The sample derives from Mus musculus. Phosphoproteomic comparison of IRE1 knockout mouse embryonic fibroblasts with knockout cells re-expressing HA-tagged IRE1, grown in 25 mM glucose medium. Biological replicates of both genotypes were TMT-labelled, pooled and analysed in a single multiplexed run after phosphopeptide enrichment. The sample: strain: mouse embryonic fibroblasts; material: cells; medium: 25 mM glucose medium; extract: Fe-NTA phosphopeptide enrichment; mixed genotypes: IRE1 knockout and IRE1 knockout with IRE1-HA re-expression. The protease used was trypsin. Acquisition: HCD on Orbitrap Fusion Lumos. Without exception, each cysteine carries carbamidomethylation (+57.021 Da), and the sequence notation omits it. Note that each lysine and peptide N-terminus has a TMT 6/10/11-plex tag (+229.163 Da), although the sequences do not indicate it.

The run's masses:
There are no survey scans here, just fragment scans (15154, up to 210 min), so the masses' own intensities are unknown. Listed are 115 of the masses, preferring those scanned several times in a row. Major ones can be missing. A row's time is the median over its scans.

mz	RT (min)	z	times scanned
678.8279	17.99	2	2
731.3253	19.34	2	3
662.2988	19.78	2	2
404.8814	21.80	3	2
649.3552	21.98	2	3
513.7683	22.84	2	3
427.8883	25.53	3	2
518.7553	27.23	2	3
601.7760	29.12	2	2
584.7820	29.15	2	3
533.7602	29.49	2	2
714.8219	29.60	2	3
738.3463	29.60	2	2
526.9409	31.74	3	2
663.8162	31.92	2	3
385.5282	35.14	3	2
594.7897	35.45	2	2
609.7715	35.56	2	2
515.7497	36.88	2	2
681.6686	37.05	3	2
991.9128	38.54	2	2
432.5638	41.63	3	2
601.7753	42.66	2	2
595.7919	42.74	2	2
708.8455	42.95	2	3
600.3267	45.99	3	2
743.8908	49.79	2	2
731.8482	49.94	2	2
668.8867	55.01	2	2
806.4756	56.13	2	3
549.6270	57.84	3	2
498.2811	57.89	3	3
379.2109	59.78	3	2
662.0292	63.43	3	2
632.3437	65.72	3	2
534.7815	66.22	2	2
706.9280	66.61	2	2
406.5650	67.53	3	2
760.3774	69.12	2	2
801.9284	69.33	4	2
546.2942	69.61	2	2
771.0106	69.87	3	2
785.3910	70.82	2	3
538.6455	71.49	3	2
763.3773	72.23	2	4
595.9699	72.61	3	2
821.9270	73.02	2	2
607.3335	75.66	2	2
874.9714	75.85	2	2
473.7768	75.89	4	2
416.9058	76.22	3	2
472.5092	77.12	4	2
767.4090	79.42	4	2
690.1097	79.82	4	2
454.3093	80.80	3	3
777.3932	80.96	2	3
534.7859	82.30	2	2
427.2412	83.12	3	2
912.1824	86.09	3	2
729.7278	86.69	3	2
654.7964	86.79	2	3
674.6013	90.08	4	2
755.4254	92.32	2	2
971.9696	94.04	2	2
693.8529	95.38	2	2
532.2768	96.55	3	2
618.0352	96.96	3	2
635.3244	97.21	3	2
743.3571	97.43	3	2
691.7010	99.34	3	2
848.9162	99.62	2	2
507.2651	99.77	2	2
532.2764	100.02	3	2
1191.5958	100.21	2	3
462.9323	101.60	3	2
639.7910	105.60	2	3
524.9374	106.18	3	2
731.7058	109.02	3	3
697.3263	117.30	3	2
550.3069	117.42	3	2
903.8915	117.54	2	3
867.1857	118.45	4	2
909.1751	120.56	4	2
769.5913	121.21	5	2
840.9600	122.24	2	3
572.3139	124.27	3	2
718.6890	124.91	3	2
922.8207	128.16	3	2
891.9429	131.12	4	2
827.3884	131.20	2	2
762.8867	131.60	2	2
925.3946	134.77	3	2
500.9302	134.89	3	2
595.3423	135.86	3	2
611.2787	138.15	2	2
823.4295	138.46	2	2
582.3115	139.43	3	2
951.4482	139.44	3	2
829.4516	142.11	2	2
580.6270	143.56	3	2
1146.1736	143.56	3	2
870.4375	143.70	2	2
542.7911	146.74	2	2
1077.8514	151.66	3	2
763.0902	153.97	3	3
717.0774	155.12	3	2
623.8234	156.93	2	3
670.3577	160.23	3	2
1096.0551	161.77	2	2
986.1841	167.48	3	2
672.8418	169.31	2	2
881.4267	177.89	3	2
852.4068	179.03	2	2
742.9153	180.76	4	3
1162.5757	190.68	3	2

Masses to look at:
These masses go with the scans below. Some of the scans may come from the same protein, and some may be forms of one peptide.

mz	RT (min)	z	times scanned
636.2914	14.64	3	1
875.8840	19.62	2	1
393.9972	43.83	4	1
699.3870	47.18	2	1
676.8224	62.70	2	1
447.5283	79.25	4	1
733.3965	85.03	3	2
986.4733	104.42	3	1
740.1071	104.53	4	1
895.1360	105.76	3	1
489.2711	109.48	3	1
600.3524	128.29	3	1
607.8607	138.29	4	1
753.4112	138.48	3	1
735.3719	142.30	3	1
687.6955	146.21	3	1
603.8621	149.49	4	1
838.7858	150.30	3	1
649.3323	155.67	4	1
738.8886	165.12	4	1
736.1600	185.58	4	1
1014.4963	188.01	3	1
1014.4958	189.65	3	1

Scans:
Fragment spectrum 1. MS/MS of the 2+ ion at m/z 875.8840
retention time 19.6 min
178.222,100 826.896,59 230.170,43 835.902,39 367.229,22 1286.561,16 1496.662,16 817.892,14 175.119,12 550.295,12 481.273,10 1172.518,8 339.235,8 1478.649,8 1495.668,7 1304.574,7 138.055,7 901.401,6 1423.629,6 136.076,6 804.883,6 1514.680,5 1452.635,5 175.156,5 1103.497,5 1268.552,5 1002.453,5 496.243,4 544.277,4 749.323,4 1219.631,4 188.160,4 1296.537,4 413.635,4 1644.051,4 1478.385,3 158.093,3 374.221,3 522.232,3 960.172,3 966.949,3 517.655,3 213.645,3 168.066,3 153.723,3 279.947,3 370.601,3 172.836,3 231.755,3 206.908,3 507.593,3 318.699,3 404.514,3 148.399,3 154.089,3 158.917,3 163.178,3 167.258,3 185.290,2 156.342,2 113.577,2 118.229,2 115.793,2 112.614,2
Peptide matches:
* HNS(ph)TTSSTSSGGYR, 0.90
Source protein: Abl interactor 1 (Abi1, Q8CBW3)
Peaks accounted for: Y immonium at 136.08, y1-NH3 at 158.09, y1 at 175.12, tag ion at 230.17, a1 at 339.24, b1 at 367.23, b2 at 481.27, y5-NH3 at 522.23, b3-H3PO4 at 550.30, b4 at 749.32, prec-H3PO4++ at 826.90, y9 at 901.40, y10 at 1002.45, y11 at 1103.50, y12-H3PO4 at 1172.52, y13-H3PO4 at 1286.56

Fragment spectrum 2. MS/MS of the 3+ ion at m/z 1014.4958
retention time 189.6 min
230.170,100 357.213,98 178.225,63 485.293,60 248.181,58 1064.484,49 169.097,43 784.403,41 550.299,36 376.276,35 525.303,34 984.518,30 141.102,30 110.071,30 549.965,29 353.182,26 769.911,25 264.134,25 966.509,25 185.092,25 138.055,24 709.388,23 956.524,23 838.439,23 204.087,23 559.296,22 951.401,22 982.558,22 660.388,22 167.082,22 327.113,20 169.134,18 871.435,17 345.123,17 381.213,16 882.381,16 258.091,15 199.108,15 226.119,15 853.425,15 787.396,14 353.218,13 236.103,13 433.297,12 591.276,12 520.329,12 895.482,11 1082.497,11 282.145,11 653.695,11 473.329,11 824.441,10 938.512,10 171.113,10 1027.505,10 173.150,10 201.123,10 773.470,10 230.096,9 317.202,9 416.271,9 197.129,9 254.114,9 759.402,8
Peptide matches:
* SVS(ph)PSDSLPCSLAGSPTPSPVPSPAPAGL, 0.85
* something unlisted, 0.15
Source protein: Krueppel-like factor 16 (Klf16, P58334)
Peaks accounted for: y2-H2O at 171.11, int. PAG at 226.12, tag ion at 230.17, int. PSP-H2O at 264.13, int. PSP at 282.15, b1 at 317.20, int. PCS-H2O at 327.11, int. PCS at 345.12, int. PSPA at 353.18, y4 at 357.21, int. PSPV at 381.21, b2 at 416.27, b3-H3PO4 at 485.29, y6 at 525.30, y8 at 709.39, b6-H3PO4 at 784.40, b7-H3PO4 at 871.44, b6 at 882.38, b7-H2O at 951.40, b8-H3PO4 at 984.52, b8-H2O at 1064.48, b8 at 1082.50

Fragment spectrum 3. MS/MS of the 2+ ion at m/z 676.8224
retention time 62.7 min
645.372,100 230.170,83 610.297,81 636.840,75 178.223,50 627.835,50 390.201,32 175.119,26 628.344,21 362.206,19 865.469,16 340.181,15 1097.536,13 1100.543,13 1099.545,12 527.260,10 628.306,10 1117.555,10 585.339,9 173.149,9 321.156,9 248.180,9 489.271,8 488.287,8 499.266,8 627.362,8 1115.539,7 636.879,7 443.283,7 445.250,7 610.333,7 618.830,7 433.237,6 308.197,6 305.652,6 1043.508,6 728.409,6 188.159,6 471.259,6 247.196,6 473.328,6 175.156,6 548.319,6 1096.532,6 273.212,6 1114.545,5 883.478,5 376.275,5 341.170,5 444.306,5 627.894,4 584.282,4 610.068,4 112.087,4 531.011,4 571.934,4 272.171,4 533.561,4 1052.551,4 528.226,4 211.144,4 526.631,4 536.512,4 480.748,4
Peptide matches:
* CHT(ph)PPLYR, 0.99
Source protein: Large ribosomal subunit protein eL20 (Rpl18a, P62717)
Peaks accounted for: R-NH3 immonium at 112.09, y1 at 175.12, int. PL at 211.14, tag ion at 230.17, int. PPL at 308.20, y2-NH3 at 321.16, a1 at 362.21, b1 at 390.20, y7-H3PO4++ at 433.24, int. PPLY at 471.26, a2 at 499.27, b2 at 527.26, y4 at 548.32, b3-H3PO4 at 610.30, prec-H3PO4++ at 627.84, y5-NH3 at 628.34, y5 at 645.37, y6-H3PO4 at 728.41, y7-H3PO4 at 865.47

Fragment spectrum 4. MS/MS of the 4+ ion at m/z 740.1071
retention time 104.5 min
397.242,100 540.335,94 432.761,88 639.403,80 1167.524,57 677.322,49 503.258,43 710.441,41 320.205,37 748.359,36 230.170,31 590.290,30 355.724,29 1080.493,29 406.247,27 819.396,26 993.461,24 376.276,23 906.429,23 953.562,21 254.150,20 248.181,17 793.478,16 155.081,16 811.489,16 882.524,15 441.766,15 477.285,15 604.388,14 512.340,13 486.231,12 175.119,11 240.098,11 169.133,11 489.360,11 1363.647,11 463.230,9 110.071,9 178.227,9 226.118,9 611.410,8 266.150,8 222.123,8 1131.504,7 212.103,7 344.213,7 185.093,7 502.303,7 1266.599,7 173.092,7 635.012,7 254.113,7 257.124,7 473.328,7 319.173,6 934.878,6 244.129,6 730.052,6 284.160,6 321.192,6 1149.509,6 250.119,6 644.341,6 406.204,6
Peptide matches:
* GGPVVATAASTAGGTS(ph)PVSSSSAASSPSSGR, 0.40
* GGPVVATAAS(ph)TAGGTSPVSSSSAASSPSSGR, 0.35
* GGPVVATAAST(ph)AGGTSPVSSSSAASSPSSGR, 0.15
* GGPVVATAASTAGGT(ph)SPVSSSSAASSPSSGR, 0.05
Too few site-determining ions to place the modification firmly.
Source protein: Krueppel-like factor 16 (Klf16, P58334)
Fragments explained for the leading candidate: int. GP at 155.08, int. AT at 173.09, y1 at 175.12, int. SP at 185.09, int. ATA-H2O at 226.12, tag ion at 230.17, int. ATA at 244.13, int. GPV at 254.15, int. PVS-H2O at 266.15, int. PVS at 284.16, y3 at 319.17, b2 at 344.21, y4 at 406.20, y5-NH3 at 486.23, y5 at 503.26, a4 at 512.34, b4 at 540.34, y6 at 590.29, a5 at 611.41, b5 at 639.40, y7 at 677.32, b6 at 710.44, y8 at 748.36, b7-H2O at 793.48, b7 at 811.49, y9 at 819.40, b8 at 882.52, y10 at 906.43, b9 at 953.56, y11 at 993.46, y12 at 1080.49, y13-H2O at 1149.51, y13 at 1167.52, y14 at 1266.60, y15 at 1363.65

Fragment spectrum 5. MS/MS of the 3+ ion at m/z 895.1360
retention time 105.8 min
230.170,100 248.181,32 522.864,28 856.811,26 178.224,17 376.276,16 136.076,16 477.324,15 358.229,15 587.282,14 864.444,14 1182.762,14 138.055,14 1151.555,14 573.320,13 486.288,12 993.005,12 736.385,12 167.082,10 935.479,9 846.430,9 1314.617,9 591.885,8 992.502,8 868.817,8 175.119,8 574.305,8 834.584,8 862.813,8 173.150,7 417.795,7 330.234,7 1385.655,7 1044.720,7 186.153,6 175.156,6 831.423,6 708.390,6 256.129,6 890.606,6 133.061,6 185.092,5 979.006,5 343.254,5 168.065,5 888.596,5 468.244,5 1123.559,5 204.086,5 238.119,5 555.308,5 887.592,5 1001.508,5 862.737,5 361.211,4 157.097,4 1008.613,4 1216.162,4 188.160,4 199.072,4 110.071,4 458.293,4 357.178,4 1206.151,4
Peptide matches:
* QQSYQASEYASS(ph)PIKTK, 0.85
* QQSYQASEYAS(ph)SPIKTK, 0.10
Too few site-determining ions to place the modification firmly.
Source protein: Intermembrane lipid transfer protein VPS13B (Vps13b, Q80TY5)
Fragments explained for the leading candidate: Y immonium at 136.08, tag ion at 230.17, a1 at 330.23, b1 at 358.23, y1 at 376.28, y3++ at 417.80, a2 at 458.29, y2 at 477.32, b2 at 486.29, y5++ at 522.86, b3-H2O at 555.31, b3 at 573.32, a4 at 708.39, b4 at 736.39, y3 at 834.58, b5-H2O at 846.43, b5 at 864.44, b6 at 935.48, y5 at 1044.72, a8 at 1123.56, b8 at 1151.56, b9 at 1314.62, b10 at 1385.66

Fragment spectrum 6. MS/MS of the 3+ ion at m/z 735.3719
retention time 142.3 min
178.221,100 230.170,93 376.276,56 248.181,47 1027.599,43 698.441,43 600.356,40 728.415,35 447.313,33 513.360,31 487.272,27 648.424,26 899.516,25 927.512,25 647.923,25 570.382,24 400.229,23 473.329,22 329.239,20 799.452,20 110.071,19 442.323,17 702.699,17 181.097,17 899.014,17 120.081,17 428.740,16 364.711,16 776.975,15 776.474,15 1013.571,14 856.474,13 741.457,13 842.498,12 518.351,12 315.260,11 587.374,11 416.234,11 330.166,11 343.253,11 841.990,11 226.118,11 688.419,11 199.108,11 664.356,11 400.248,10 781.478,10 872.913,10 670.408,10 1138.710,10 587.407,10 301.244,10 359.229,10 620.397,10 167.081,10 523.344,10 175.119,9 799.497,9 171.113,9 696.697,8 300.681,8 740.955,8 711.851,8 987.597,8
Peptide matches:
* ADALQAGASQFETS(ph)AAK, 0.80
* ADALQAGASQFET(ph)SAAK, 0.15
Too few site-determining ions to place the modification firmly.
Source protein: Vesicle-associated membrane protein 2 (Vamp2, P63044) (or a close relative)
Fragments explained for the leading candidate: F immonium at 120.08, tag ion at 230.17, y1 at 376.28, b2 at 416.23, y2 at 447.31, b3 at 487.27, y3 at 518.35, y4-H3PO4 at 587.37, b4 at 600.36, y5-H3PO4 at 688.42, b5 at 728.42, b6 at 799.45, b7 at 856.47, a8 at 899.52, b8 at 927.51

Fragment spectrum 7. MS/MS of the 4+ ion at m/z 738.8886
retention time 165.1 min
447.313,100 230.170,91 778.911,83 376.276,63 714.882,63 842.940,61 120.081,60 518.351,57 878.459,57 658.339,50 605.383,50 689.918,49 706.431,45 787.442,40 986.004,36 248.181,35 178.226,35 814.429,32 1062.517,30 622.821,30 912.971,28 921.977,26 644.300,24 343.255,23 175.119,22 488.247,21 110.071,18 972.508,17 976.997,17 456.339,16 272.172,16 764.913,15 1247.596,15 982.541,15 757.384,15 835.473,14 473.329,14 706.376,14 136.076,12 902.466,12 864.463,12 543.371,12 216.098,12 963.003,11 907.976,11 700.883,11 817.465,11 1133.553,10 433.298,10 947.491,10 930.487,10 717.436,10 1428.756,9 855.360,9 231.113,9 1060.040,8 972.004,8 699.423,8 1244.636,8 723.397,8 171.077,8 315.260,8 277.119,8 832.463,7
Peptide matches:
* LSELDDRADALQAGASQFETSAAK, 0.99
Source protein: Vesicle-associated membrane protein 2 (Vamp2, P63044) (or a close relative)
Peaks accounted for: F immonium at 120.08, int. SQ at 216.10, tag ion at 230.17, int. FE at 277.12, a1 at 315.26, b1 at 343.26, y1 at 376.28, y2 at 447.31, y3 at 518.35, y4 at 605.38, b9++ at 622.82, b10++ at 658.34, y5 at 706.43, b11++ at 714.88, b12++ at 778.91, b5 at 787.44, b13++ at 814.43, y6-H2O at 817.47, y6 at 835.47, b14++ at 842.94, b15++ at 878.46, b6 at 902.47, b16-H2O++ at 912.97, b16++ at 921.98, b17-H2O++ at 977.00, y7 at 982.54, b17++ at 986.00, b9 at 1244.64, b11 at 1428.76

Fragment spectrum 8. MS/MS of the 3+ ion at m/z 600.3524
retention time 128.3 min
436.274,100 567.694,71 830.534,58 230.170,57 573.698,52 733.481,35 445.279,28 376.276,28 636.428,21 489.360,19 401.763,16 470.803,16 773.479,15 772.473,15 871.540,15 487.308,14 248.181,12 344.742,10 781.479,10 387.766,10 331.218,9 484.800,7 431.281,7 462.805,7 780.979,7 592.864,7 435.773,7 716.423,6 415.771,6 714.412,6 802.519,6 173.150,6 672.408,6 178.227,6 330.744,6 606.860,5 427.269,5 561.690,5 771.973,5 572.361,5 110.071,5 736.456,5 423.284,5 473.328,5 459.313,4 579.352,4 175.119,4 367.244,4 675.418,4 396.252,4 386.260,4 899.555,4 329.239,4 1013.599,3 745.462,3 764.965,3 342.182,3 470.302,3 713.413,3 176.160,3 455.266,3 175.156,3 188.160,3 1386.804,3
Peptide matches:
* TKNS(ph)PPFLK, 0.99
Source protein: Zinc finger protein 318 (Znf318, Q99PP2)
Peaks accounted for: tag ion at 230.17, b1 at 331.22, int. PPF at 342.18, b2++ at 344.74, y4++ at 367.24, y1 at 376.28, b3++ at 401.76, y5++ at 415.77, b4-H3PO4++ at 436.27, int. PPFL at 455.27, b5-H3PO4++ at 484.80, y2 at 489.36, prec-H3PO4+++ at 567.69, b7-H3PO4++ at 606.86, y3 at 636.43, y4 at 733.48, b3 at 802.52, y5 at 830.53, b4-H3PO4 at 871.54, y6-H3PO4 at 899.56, y7-H3PO4 at 1013.60

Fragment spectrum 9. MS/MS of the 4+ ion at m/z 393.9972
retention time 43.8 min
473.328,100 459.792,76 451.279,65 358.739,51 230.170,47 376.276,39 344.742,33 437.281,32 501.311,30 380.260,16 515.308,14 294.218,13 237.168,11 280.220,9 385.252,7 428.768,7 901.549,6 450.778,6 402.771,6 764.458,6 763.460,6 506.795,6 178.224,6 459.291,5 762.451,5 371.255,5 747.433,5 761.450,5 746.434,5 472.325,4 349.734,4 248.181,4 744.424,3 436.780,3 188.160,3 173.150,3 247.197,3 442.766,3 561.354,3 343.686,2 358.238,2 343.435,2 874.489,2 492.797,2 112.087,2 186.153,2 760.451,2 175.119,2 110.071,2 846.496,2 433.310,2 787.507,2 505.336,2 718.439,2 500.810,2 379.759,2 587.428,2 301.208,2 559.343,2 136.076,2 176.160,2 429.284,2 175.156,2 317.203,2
Peptide matches:
* KEANQAPK, 0.99
Source protein: Leucine-rich repeat-containing protein 59 (Lrrc59, Q922Q8)
Peaks accounted for: tag ion at 230.17, y2++ at 237.17, b1++ at 294.22, b2-H2O++ at 349.73, b2++ at 358.74, y1 at 376.28, b3-H2O++ at 385.25, b4-NH3++ at 442.77, b4++ at 451.28, y2 at 473.33, b5-NH3++ at 506.80, b5++ at 515.31, b1 at 587.43, b3 at 787.51, b4 at 901.55

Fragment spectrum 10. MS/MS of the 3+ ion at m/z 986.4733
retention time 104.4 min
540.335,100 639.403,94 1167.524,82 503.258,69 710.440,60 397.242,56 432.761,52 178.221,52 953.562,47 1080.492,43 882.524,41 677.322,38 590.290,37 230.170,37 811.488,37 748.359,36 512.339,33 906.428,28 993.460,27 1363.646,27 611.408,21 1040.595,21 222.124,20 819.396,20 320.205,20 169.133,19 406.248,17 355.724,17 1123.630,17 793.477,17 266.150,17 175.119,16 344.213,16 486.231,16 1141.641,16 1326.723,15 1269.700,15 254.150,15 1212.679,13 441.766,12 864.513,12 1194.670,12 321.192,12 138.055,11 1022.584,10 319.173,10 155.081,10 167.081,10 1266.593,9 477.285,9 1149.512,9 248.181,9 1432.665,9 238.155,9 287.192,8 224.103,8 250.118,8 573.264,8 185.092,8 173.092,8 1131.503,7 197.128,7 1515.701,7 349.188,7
Peptide matches:
* GGPVVATAASTAGGTS(ph)PVSSSSAASSPSSGR, 0.95
Source protein: Krueppel-like factor 16 (Klf16, P58334)
Peaks accounted for: int. GP at 155.08, int. SP-H2O at 167.08, int. PV-CO at 169.13, int. AT at 173.09, y1 at 175.12, int. SP at 185.09, int. PV at 197.13, tag ion at 230.17, int. GPV at 254.15, b1 at 287.19, y3 at 319.17, b2 at 344.21, y5-NH3 at 486.23, y5 at 503.26, a4 at 512.34, b4 at 540.34, y6-NH3 at 573.26, y6 at 590.29, a5 at 611.41, b5 at 639.40, y7 at 677.32, b6 at 710.44, y8 at 748.36, b7-H2O at 793.48, b7 at 811.49, y9 at 819.40, b8-H2O at 864.51, b8 at 882.52, y10 at 906.43, b9 at 953.56, y11 at 993.46, b10-H2O at 1022.58, b10 at 1040.60, y12 at 1080.49, b11-H2O at 1123.63, b11 at 1141.64, y13-H2O at 1149.51, y13 at 1167.52, b12-H2O at 1194.67, b12 at 1212.68, y14 at 1266.59, b13 at 1269.70, b14 at 1326.72, y15 at 1363.65, y16-H3PO4 at 1432.67

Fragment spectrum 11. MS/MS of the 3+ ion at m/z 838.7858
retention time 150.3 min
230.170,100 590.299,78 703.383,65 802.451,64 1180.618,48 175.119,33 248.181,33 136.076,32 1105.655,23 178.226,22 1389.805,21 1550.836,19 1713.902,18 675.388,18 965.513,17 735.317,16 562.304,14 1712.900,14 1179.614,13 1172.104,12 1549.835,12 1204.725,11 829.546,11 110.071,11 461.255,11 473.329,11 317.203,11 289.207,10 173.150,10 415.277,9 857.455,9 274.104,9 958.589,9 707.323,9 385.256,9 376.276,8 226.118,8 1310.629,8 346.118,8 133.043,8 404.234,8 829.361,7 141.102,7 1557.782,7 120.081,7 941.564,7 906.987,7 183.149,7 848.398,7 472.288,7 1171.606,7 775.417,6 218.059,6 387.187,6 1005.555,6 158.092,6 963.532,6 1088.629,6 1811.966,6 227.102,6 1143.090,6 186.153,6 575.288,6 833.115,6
Peptide matches:
* SSGEIVYCGQVFEKSPLR, 0.99
Source protein: Large ribosomal subunit protein eL20 (Rpl18a, P62717)
Peaks accounted for: F immonium at 120.08, C(cam) immonium at 133.04, Y immonium at 136.08, y1-NH3 at 158.09, y1 at 175.12, int. CG at 218.06, tag ion at 230.17, int. SGE at 274.10, a1 at 289.21, b1 at 317.20, int. CGQ at 346.12, y3 at 385.26, int. SGEI at 387.19, b2 at 404.23, y5++ at 415.28, b3 at 461.26, y4 at 472.29, a4 at 562.30, b4 at 590.30, a5 at 675.39, b5 at 703.38, y11++ at 775.42, b6 at 802.45, y5 at 829.55, prec-NH3+++ at 833.12, y6-NH3 at 941.56, y6 at 958.59, b7 at 965.51, y7-NH3 at 1088.63, y7 at 1105.66, y8 at 1204.73, b10 at 1310.63, y10 at 1389.81, y11 at 1549.84, y11 M+1 at 1550.84, y12 at 1712.90, y12 M+1 at 1713.90, y13 at 1811.97

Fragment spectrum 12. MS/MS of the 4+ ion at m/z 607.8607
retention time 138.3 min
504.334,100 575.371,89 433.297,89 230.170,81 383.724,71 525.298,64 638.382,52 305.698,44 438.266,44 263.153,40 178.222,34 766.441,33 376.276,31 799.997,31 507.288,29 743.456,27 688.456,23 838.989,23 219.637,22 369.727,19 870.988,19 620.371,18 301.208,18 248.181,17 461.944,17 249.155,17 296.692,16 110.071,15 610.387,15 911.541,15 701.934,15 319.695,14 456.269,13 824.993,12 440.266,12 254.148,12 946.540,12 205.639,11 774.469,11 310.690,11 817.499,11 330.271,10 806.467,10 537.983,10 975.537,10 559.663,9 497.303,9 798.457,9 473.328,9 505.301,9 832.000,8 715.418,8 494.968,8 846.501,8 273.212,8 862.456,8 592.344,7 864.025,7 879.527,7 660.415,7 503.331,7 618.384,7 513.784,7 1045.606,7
Peptide matches:
* AHSIQIM(ox)KVEEIAAGK, 0.99
Source protein: Large ribosomal subunit protein eL20 (Rpl18a, P62717)
Peaks accounted for: H immonium at 110.07, b2++ at 219.64, tag ion at 230.17, b3-H2O++ at 254.15, b3++ at 263.15, a1 at 273.21, b1 at 301.21, b4-H2O++ at 310.69, b4++ at 319.70, y1 at 376.28, b5++ at 383.72, y2 at 433.30, b2 at 438.27, b6++ at 440.27, b8+++ at 461.94, b9+++ at 494.97, a3 at 497.30, y3 at 504.33, int. M(ox)K at 505.30, b3-H2O at 507.29, b7++ at 513.78, b3 at 525.30, b10+++ at 537.98, y4 at 575.37, a4 at 610.39, int. IM(ox)K at 618.38, b4-H2O at 620.37, b4 at 638.38, y5 at 688.46, y9++ at 701.93, int. KVEE at 715.42, b5 at 766.44, y11-CH4SO++ at 800.00, b10++ at 806.47, y6 at 817.50, y11++ at 832.00, b11++ at 870.99, b6 at 879.53, y7 at 946.54, y8 at 1045.61

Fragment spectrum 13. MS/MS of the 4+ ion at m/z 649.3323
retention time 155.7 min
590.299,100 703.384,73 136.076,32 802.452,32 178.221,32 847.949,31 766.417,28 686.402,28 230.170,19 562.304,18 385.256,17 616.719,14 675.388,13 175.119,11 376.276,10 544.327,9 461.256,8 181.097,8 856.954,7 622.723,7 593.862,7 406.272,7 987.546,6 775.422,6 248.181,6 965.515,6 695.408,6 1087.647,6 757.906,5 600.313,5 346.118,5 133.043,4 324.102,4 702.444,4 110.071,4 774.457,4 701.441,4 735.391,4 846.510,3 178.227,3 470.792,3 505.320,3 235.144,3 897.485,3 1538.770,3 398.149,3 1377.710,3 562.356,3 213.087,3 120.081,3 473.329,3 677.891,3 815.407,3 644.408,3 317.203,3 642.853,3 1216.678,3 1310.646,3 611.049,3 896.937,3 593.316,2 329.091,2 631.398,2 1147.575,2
Against scan 11, this peptide measures about 79.96 Da heavier. The peaks in common include that scan's b1, b3, b4, b5, b6, b7, y1 and y3. Moved by the same mass, divided by the ion's charge: that scan's y11++ to 815.41.
Peptide matches:
* SSGEIVYCGQVFEKS(ph)PLR, 0.99
Source protein: Large ribosomal subunit protein eL20 (Rpl18a, P62717)
Peaks accounted for: F immonium at 120.08, C(cam) immonium at 133.04, Y immonium at 136.08, y1 at 175.12, tag ion at 230.17, b1 at 317.20, int. YC at 324.10, int. CGQ at 346.12, y3 at 385.26, y5-H3PO4++ at 406.27, b3 at 461.26, y6-H3PO4++ at 470.79, y7-H3PO4++ at 544.33, a4 at 562.30, b4 at 590.30, y7++ at 593.32, y8-H3PO4++ at 593.86, y8++ at 642.85, a5 at 675.39, y10-H3PO4++ at 686.40, b5 at 703.38, y10++ at 735.39, y11-H3PO4++ at 766.42, a6 at 774.46, b6 at 802.45, y11++ at 815.41, y12-H3PO4++ at 847.95, y12++ at 896.94, y13-H3PO4++ at 897.49, b7 at 965.52, y7-H3PO4 at 1087.65

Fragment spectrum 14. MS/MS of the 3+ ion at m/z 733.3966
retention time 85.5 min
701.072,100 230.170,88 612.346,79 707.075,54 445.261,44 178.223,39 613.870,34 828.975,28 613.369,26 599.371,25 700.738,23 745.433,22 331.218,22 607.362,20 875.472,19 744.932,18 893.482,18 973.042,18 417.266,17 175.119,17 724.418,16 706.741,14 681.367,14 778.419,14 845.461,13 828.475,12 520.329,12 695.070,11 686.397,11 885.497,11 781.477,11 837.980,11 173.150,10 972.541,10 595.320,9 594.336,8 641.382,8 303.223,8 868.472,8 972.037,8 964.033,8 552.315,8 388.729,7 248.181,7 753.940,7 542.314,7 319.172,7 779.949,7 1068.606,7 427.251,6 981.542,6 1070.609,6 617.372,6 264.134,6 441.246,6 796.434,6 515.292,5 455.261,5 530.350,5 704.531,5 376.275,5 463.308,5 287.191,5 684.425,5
Peptide matches:
* TNPPTQKPPS(ph)PPVSGR, 0.99
Source protein: Abl interactor 1 (Abi1, Q8CBW3)
Peaks accounted for: y1 at 175.12, tag ion at 230.17, a1 at 303.22, y3 at 319.17, b1 at 331.22, a2 at 417.27, b2-H2O at 427.25, b2 at 445.26, y5 at 515.29, b3 at 542.31, y6-H2O at 594.34, y6-NH3 at 595.32, y6 at 612.35, b7++ at 613.37, b7++ M+1 at 613.87, y7-H3PO4 at 681.37, int. PTQK at 684.43, prec-H3PO4+++ at 700.74, b10-H3PO4++ at 744.93, b10-H3PO4++ M+1 at 745.43, y8-H3PO4 at 778.42, y13-H3PO4++ at 779.95, int. PPTQK at 781.48, y14-H3PO4++ at 828.48, b6 at 868.47, y9-H3PO4 at 875.47, y15-H3PO4++ at 885.50

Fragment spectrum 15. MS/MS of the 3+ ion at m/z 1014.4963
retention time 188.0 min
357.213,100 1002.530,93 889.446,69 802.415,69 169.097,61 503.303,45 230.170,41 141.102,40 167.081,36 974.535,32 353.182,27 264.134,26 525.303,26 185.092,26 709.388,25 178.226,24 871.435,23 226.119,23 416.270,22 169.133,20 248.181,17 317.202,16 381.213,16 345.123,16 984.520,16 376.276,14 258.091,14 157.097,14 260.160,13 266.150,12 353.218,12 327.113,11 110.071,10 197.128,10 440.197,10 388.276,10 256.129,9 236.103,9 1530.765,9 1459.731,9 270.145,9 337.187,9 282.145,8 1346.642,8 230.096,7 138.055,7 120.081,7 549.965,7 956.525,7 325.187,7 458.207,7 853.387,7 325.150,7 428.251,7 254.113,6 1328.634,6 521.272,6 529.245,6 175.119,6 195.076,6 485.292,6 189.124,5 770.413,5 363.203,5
Same precursor as scan 2, but 2 min earlier. A modification may sit on another residue here, which would move the fragments between the two sites. Shared peaks include that scan's b1, b2, y4, y6 and y8.
Peptide matches:
* SVSPSDSLPCSLAGSPTPS(ph)PVPSPAPAGL, 0.65
* SVSPSDSLPCSLAGS(ph)PTPSPVPSPAPAGL, 0.20
* SVSPSDSLPCSLAGSPT(ph)PSPVPSPAPAGL, 0.10
Too few site-determining ions to place the modification firmly.
Source protein: Krueppel-like factor 16 (Klf16, P58334)
Fragments explained for the leading candidate: int. PA-CO at 141.10, int. SP-CO at 157.10, int. SP-H2O at 167.08, int. PA at 169.10, int. PV-CO at 169.13, int. SP at 185.09, y2 at 189.12, int. PV at 197.13, int. PAG at 226.12, int. PC-CO at 230.10, tag ion at 230.17, int. SPA at 256.13, int. PC at 258.09, y3 at 260.16, int. PSP-H2O at 264.13, int. PAP at 266.15, int. PSP at 282.15, b1 at 317.20, int. PCS-H2O at 327.11, int. PAPA at 337.19, int. PCS at 345.12, int. PSPA at 353.18, y4 at 357.21, int. PVPS at 381.21, a2 at 388.28, b2 at 416.27, y5 at 428.25, int. SLPC at 458.21, b3-H2O at 485.29, b3 at 503.30, int. PSPAPA at 521.27, y6 at 525.30, int. PCSLA at 529.25, y8 at 709.39, b6 at 802.42, b7-H2O at 871.44, b7 at 889.45, y11-H3PO4 at 974.54, b8-H2O at 984.52, b8 at 1002.53, b11-H2O at 1328.63, b11 at 1346.64, b12 at 1459.73, b13 at 1530.77

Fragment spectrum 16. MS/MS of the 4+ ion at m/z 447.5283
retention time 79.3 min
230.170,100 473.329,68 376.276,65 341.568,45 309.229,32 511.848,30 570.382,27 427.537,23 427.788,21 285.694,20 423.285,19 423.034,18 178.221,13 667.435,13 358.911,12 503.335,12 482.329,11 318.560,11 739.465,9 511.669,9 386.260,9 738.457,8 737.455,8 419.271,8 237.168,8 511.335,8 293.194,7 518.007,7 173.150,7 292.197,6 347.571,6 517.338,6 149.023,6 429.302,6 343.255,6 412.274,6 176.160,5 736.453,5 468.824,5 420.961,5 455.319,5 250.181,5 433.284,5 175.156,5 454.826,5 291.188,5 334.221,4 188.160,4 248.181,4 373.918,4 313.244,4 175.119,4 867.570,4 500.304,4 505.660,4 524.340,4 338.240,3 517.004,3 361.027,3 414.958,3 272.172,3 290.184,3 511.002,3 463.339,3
Peptide matches:
* LRPKS(ph)PPPK, 0.99
Source protein: N(6)-adenosine-methyltransferase non-catalytic subunit METTL14 (Mettl14, Q3UIK4)
Peaks accounted for: tag ion at 230.17, y2++ at 237.17, b2++ at 250.18, y3++ at 285.69, b4+++ at 318.56, y4++ at 334.22, b1 at 343.26, y1 at 376.28, prec-H3PO4++++ at 423.03, prec-H3PO4++++ M+1 at 423.29, y2-H2O at 455.32, b4-NH3++ at 468.82, y2 at 473.33, b2-NH3 at 482.33, b5-H3PO4++ at 511.85, y3 at 570.38, y4 at 667.44, y5-H3PO4 at 736.45

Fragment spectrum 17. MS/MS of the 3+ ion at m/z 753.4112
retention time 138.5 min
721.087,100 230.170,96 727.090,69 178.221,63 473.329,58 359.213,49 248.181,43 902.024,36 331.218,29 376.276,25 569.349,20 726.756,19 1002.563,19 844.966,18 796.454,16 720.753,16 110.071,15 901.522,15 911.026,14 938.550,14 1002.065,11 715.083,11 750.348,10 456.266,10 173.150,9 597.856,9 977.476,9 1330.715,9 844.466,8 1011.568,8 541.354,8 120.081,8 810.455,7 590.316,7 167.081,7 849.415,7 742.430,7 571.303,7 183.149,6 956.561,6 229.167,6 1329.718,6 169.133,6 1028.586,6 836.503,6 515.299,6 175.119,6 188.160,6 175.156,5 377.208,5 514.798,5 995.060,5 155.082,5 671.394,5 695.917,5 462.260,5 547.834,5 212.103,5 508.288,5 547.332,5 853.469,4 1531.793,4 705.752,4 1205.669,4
Peptide matches:
* EPLPGLTREPVAES(ph)PK, 0.99
Source protein: Leukocyte receptor cluster member 8 homolog (Leng8, Q8CBY3)
Peaks accounted for: tag ion at 230.17, a1 at 331.22, b1 at 359.21, y1 at 376.28, b2 at 456.27, y2 at 473.33, a3 at 541.35, b8++ at 547.33, b8++ M+1 at 547.83, b3 at 569.35, y4-H3PO4 at 671.39, prec-H3PO4+++ at 720.75, y5-H3PO4 at 742.43, y13-H3PO4++ at 796.45, b6 at 836.50, b14-H3PO4++ at 844.47, y15-H3PO4++ at 901.52, y7-H3PO4 at 938.55, b9-NH3 at 1205.67

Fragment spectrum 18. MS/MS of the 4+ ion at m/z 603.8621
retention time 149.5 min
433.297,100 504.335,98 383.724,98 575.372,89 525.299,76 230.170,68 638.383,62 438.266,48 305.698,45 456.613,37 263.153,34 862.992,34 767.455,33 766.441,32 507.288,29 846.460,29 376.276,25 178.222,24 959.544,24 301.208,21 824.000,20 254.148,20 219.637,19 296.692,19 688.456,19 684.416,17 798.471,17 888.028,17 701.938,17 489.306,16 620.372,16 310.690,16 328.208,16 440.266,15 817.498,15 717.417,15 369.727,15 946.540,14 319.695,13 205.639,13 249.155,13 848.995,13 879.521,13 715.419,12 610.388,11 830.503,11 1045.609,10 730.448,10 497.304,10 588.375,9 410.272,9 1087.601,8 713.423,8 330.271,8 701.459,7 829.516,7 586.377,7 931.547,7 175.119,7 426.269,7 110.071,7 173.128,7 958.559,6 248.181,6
Against scan 12, the neutral mass is about 15.99 Da lighter. Shared peaks include scan 12's y2, y3, y4, y5, y6, y7, y8 and y9++. Shifted by that mass, divided by the ion's charge: scan 12's b8+++ to 456.61, b10++ to 798.47, b11++ to 862.99, y11++ to 824.00.
Peptide matches:
* AHSIQIMKVEEIAAGK, 0.99
Source protein: Large ribosomal subunit protein eL20 (Rpl18a, P62717)
Peaks accounted for: H immonium at 110.07, b2++ at 219.64, tag ion at 230.17, b3-H2O++ at 254.15, b3++ at 263.15, b1 at 301.21, b4-H2O++ at 310.69, b4++ at 319.70, y1 at 376.28, b5++ at 383.72, a2 at 410.27, y2 at 433.30, b2 at 438.27, b6++ at 440.27, b8+++ at 456.61, int. MK at 489.31, a3 at 497.30, y3 at 504.34, b3-H2O at 507.29, b3 at 525.30, y4 at 575.37, int. KVE at 586.38, int. MKV at 588.38, a4 at 610.39, b4-H2O at 620.37, b4 at 638.38, b8++ at 684.42, y5 at 688.46, int. IMKV at 701.46, y9++ at 701.94, int. KVEE at 715.42, int. MKVE at 717.42, int. QIMK at 730.45, b5 at 766.44, y10++ at 767.46, b10++ at 798.47, y6 at 817.50, y11++ at 824.00, b11++ at 862.99, b6 at 879.52, y12++ at 888.03, y7 at 946.54, y8 at 1045.61

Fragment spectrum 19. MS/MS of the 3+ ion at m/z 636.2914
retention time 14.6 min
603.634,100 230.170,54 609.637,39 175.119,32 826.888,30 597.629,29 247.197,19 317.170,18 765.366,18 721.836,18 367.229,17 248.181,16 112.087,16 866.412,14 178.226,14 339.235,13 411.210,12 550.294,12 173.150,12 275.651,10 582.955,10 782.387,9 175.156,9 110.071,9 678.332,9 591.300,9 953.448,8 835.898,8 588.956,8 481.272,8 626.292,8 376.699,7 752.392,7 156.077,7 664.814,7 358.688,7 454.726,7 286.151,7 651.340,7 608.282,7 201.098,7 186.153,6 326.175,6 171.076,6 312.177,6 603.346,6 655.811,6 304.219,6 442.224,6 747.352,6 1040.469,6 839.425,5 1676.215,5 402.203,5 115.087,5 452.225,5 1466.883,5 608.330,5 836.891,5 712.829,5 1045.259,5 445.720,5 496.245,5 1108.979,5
Relative to scan 1, this peptide measures about 156.10 Da heavier. The peaks in common include scan 1's b1, b2 and y1.
Peptide matches:
* HNS(ph)TTSSTSSGGYRR, 0.90
* HNST(ph)TSSTSSGGYRR, 0.05
Too few site-determining ions to place the modification firmly.
Source protein: Abl interactor 1 (Abi1, Q8CBW3)
Fragments explained for the leading candidate: H immonium at 110.07, R-NH3 immonium at 112.09, y1 at 175.12, tag ion at 230.17, b3-H3PO4++ at 275.65, b4-H3PO4++ at 326.18, a1 at 339.24, b1 at 367.23, b5-H3PO4++ at 376.70, y8++ at 442.22, b2 at 481.27, b3-H3PO4 at 550.29, y5-NH3 at 591.30, prec-H3PO4+++ at 603.63, y5 at 608.33, b4-H3PO4 at 651.34, y13-H3PO4++ at 664.81, y6-NH3 at 678.33, y14-H3PO4++ at 721.84, b5-H3PO4 at 752.39, y7-NH3 at 765.37, y7 at 782.39, b6-H3PO4 at 839.43, y8-NH3 at 866.41, y9-NH3 at 953.45, y10-NH3 at 1040.47

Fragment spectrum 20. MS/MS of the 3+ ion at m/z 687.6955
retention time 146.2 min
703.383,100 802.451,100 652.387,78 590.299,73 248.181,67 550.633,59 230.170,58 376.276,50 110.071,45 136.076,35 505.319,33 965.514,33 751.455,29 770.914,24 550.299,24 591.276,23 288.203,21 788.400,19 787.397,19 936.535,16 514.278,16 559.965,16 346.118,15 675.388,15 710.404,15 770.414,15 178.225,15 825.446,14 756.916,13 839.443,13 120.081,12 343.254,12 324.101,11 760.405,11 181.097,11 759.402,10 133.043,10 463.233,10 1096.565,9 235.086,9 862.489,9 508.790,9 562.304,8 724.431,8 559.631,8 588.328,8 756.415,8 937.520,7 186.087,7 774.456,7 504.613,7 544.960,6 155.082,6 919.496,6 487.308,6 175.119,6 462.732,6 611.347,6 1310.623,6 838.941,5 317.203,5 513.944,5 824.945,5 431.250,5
Relative to scan 11, the neutral mass is about 453.27 Da lighter. Shared peaks include scan 11's b1, b4, b5, b6, b7 and b10. Moved by the same mass: that scan's y5 to 376.28 (y1 here), y6 to 505.32 (y2 here), y7 to 652.39 (y3 here), y8 to 751.46 (y4 here), y10 to 936.54 (y6 here).
Peptide matches:
* SSGEIVYCGQVFEK, 0.99
Source protein: Large ribosomal subunit protein eL20 (Rpl18a, P62717)
Peaks accounted for: F immonium at 120.08, C(cam) immonium at 133.04, Y immonium at 136.08, int. GQ at 186.09, tag ion at 230.17, b1 at 317.20, int. YC at 324.10, int. CGQ at 346.12, y1 at 376.28, y2-H2O at 487.31, y2 at 505.32, a4 at 562.30, b4 at 590.30, y3 at 652.39, a5 at 675.39, b5 at 703.38, y4 at 751.46, a6 at 774.46, b6 at 802.45, y5-NH3 at 862.49, y6 at 936.54, a7 at 937.52, b7 at 965.51, y7 at 1096.57, b10 at 1310.62

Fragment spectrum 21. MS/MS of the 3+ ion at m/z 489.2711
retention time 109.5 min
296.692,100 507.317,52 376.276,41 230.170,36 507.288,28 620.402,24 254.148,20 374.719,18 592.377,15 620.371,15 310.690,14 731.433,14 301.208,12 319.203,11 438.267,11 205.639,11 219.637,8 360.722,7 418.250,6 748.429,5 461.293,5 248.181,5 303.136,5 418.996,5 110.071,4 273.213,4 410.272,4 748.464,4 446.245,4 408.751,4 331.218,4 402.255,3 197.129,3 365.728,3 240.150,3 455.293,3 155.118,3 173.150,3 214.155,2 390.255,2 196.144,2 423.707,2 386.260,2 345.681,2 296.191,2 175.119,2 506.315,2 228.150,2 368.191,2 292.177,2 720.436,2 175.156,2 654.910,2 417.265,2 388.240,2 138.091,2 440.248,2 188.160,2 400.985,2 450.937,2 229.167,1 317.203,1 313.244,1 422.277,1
Against scan 18, this peptide measures about 946.63 Da lighter. Shared peaks include that scan's b1, b2, b2++ and y1.
Peptide matches:
* AHS(ph)IQIMK, 0.99
Source protein: Large ribosomal subunit protein eL20 (Rpl18a, P62717)
Peaks accounted for: H immonium at 110.07, b2++ at 219.64, tag ion at 230.17, b3-H3PO4++ at 254.15, a1 at 273.21, b1 at 301.21, b3++ at 303.14, b4-H3PO4++ at 310.69, b5-H3PO4++ at 374.72, y1 at 376.28, a2 at 410.27, b5++ at 423.71, b2 at 438.27, b3-H3PO4 at 507.29, y2 at 507.32, b4-H3PO4 at 620.37, y3 at 620.40, y4-NH3 at 731.43, b5-H3PO4 at 748.43, y4 at 748.46

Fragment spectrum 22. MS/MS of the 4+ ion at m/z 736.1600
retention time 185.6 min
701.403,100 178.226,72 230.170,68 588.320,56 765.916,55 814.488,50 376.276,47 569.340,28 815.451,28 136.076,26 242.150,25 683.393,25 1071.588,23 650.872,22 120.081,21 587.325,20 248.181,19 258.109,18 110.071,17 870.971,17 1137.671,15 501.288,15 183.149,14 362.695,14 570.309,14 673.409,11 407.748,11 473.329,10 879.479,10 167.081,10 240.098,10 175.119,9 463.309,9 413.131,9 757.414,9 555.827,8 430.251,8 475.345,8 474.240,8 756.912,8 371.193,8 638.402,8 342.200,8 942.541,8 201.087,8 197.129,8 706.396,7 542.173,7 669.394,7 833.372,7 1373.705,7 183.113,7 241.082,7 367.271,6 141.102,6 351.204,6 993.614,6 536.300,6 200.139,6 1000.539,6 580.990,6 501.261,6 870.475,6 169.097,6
Peptide matches:
* EAASILQELQVETYGSMEKK, 0.99
Source protein: 26S proteasome non-ATPase regulatory subunit 12 (Psmd12, Q9D8W5)
Peaks accounted for: Y immonium at 136.08, tag ion at 230.17, int. QE-H2O at 240.10, int. LQ at 242.15, int. QE at 258.11, y2++ at 367.27, int. LQE at 371.19, y1 at 376.28, b2 at 430.25, b3 at 501.29, y6++ at 569.34, b4-H2O at 570.31, b4 at 588.32, y7++ at 650.87, a5 at 673.41, b5-H2O at 683.39, b5 at 701.40, y9-H2O++ at 756.91, y9-H2O++ M+1 at 757.41, y9++ at 765.92, b6 at 814.49, y10++ at 815.45, y11-H2O++ at 870.48, y11-NH3++ at 870.97, y11++ at 879.48, b7 at 942.54, y4 at 993.61, y13++ at 1000.54, b8 at 1071.59, y6 at 1137.67

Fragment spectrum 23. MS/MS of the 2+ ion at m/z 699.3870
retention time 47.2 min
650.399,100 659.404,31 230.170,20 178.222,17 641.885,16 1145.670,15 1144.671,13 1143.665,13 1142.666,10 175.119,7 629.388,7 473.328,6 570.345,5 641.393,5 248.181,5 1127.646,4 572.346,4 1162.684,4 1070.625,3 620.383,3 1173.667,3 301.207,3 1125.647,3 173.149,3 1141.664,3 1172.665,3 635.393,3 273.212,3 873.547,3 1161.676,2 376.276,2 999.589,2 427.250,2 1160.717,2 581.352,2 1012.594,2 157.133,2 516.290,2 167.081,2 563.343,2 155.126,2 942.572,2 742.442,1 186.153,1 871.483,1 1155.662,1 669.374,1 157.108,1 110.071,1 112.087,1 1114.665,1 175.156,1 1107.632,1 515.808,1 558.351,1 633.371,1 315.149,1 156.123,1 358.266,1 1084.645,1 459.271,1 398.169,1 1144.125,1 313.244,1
Peptide matches:
* AGS(ph)KGGNLR, 0.99
Source protein: Leucine-rich repeat-containing protein 59 (Lrrc59, Q922Q8)
Peaks accounted for: R-NH3 immonium at 112.09, y1-H2O at 157.11, y1 at 175.12, tag ion at 230.17, a1 at 273.21, b1 at 301.21, b3-H3PO4 at 427.25, y4 at 459.27, y5 at 516.29, b8-H3PO4++ at 563.34, prec-H3PO4++ at 650.40, y6 at 873.55, y7-H3PO4 at 942.57, y8-H3PO4 at 999.59, b7-H3PO4 at 1012.59

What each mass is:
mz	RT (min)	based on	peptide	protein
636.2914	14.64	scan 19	HNS(ph)TTSSTSSGGYRR (site uncertain)	Abi1
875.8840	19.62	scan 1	HNS(ph)TTSSTSSGGYR	Abi1
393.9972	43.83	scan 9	KEANQAPK	Lrrc59
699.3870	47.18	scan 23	AGS(ph)KGGNLR	Lrrc59
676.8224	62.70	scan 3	CHT(ph)PPLYR	Rpl18a
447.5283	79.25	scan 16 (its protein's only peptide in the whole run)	LRPKS(ph)PPPK	Mettl14 (rests on one peptide)
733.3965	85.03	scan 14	TNPPTQKPPS(ph)PPVSGR	Abi1
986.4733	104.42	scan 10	GGPVVATAASTAGGTS(ph)PVSSSSAASSPSSGR	Klf16
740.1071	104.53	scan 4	GGPVVATAASTAGGTS(ph)PVSSSSAASSPSSGR (site uncertain)	Klf16
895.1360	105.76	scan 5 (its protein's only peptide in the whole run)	QQSYQASEYASS(ph)PIKTK (site uncertain)	Vps13b (rests on one peptide)
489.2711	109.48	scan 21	AHS(ph)IQIMK	Rpl18a
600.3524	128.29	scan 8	TKNS(ph)PPFLK	Znf318
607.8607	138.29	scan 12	AHSIQIM(ox)KVEEIAAGK	Rpl18a
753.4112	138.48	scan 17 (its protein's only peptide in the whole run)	EPLPGLTREPVAES(ph)PK	Leng8 (rests on one peptide)
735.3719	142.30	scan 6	ADALQAGASQFETS(ph)AAK (site uncertain)	Vamp2 (or a close relative)
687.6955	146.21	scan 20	SSGEIVYCGQVFEK	Rpl18a
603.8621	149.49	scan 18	AHSIQIMKVEEIAAGK	Rpl18a
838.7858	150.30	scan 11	SSGEIVYCGQVFEKSPLR	Rpl18a
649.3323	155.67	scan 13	SSGEIVYCGQVFEKS(ph)PLR	Rpl18a
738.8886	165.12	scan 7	LSELDDRADALQAGASQFETSAAK	Vamp2 (or a close relative)
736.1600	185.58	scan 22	EAASILQELQVETYGSMEKK	Psmd12
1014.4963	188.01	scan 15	SVSPSDSLPCSLAGSPTPS(ph)PVPSPAPAGL (site uncertain)	Klf16
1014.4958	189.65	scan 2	SVS(ph)PSDSLPCSLAGSPTPSPVPSPAPAGL	Klf16

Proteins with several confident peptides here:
- Scans 1, 14 and 19: 3 peptides of Abl interactor 1 (Abi1, Q8CBW3). These scans cover residues 174-189 and 294-308 of its 481 residues.
- Scans 2, 4, 10 and 15: 2 peptides of Krueppel-like factor 16 (Klf16, P58334). These scans cover residues 88-118 and 223-251 of its 251 residues.
- Scans 3, 11, 12, 13, 18, 20 and 21: 5 peptides of Large ribosomal subunit protein eL20 (Rpl18a, P62717). These scans cover residues 22-29, 57-74 and 121-136 of its 176 residues.
- Scans 6 and 7: 2 peptides of Vesicle-associated membrane protein 2 (Vamp2, P63044). These scans cover residues 60-83 of its 116 residues. Each could also come from a close relative.
- Scans 9 and 23: 2 peptides of Leucine-rich repeat-containing protein 59 (Lrrc59, Q922Q8). These scans cover residues 4-12 and 219-226 of its 307 residues.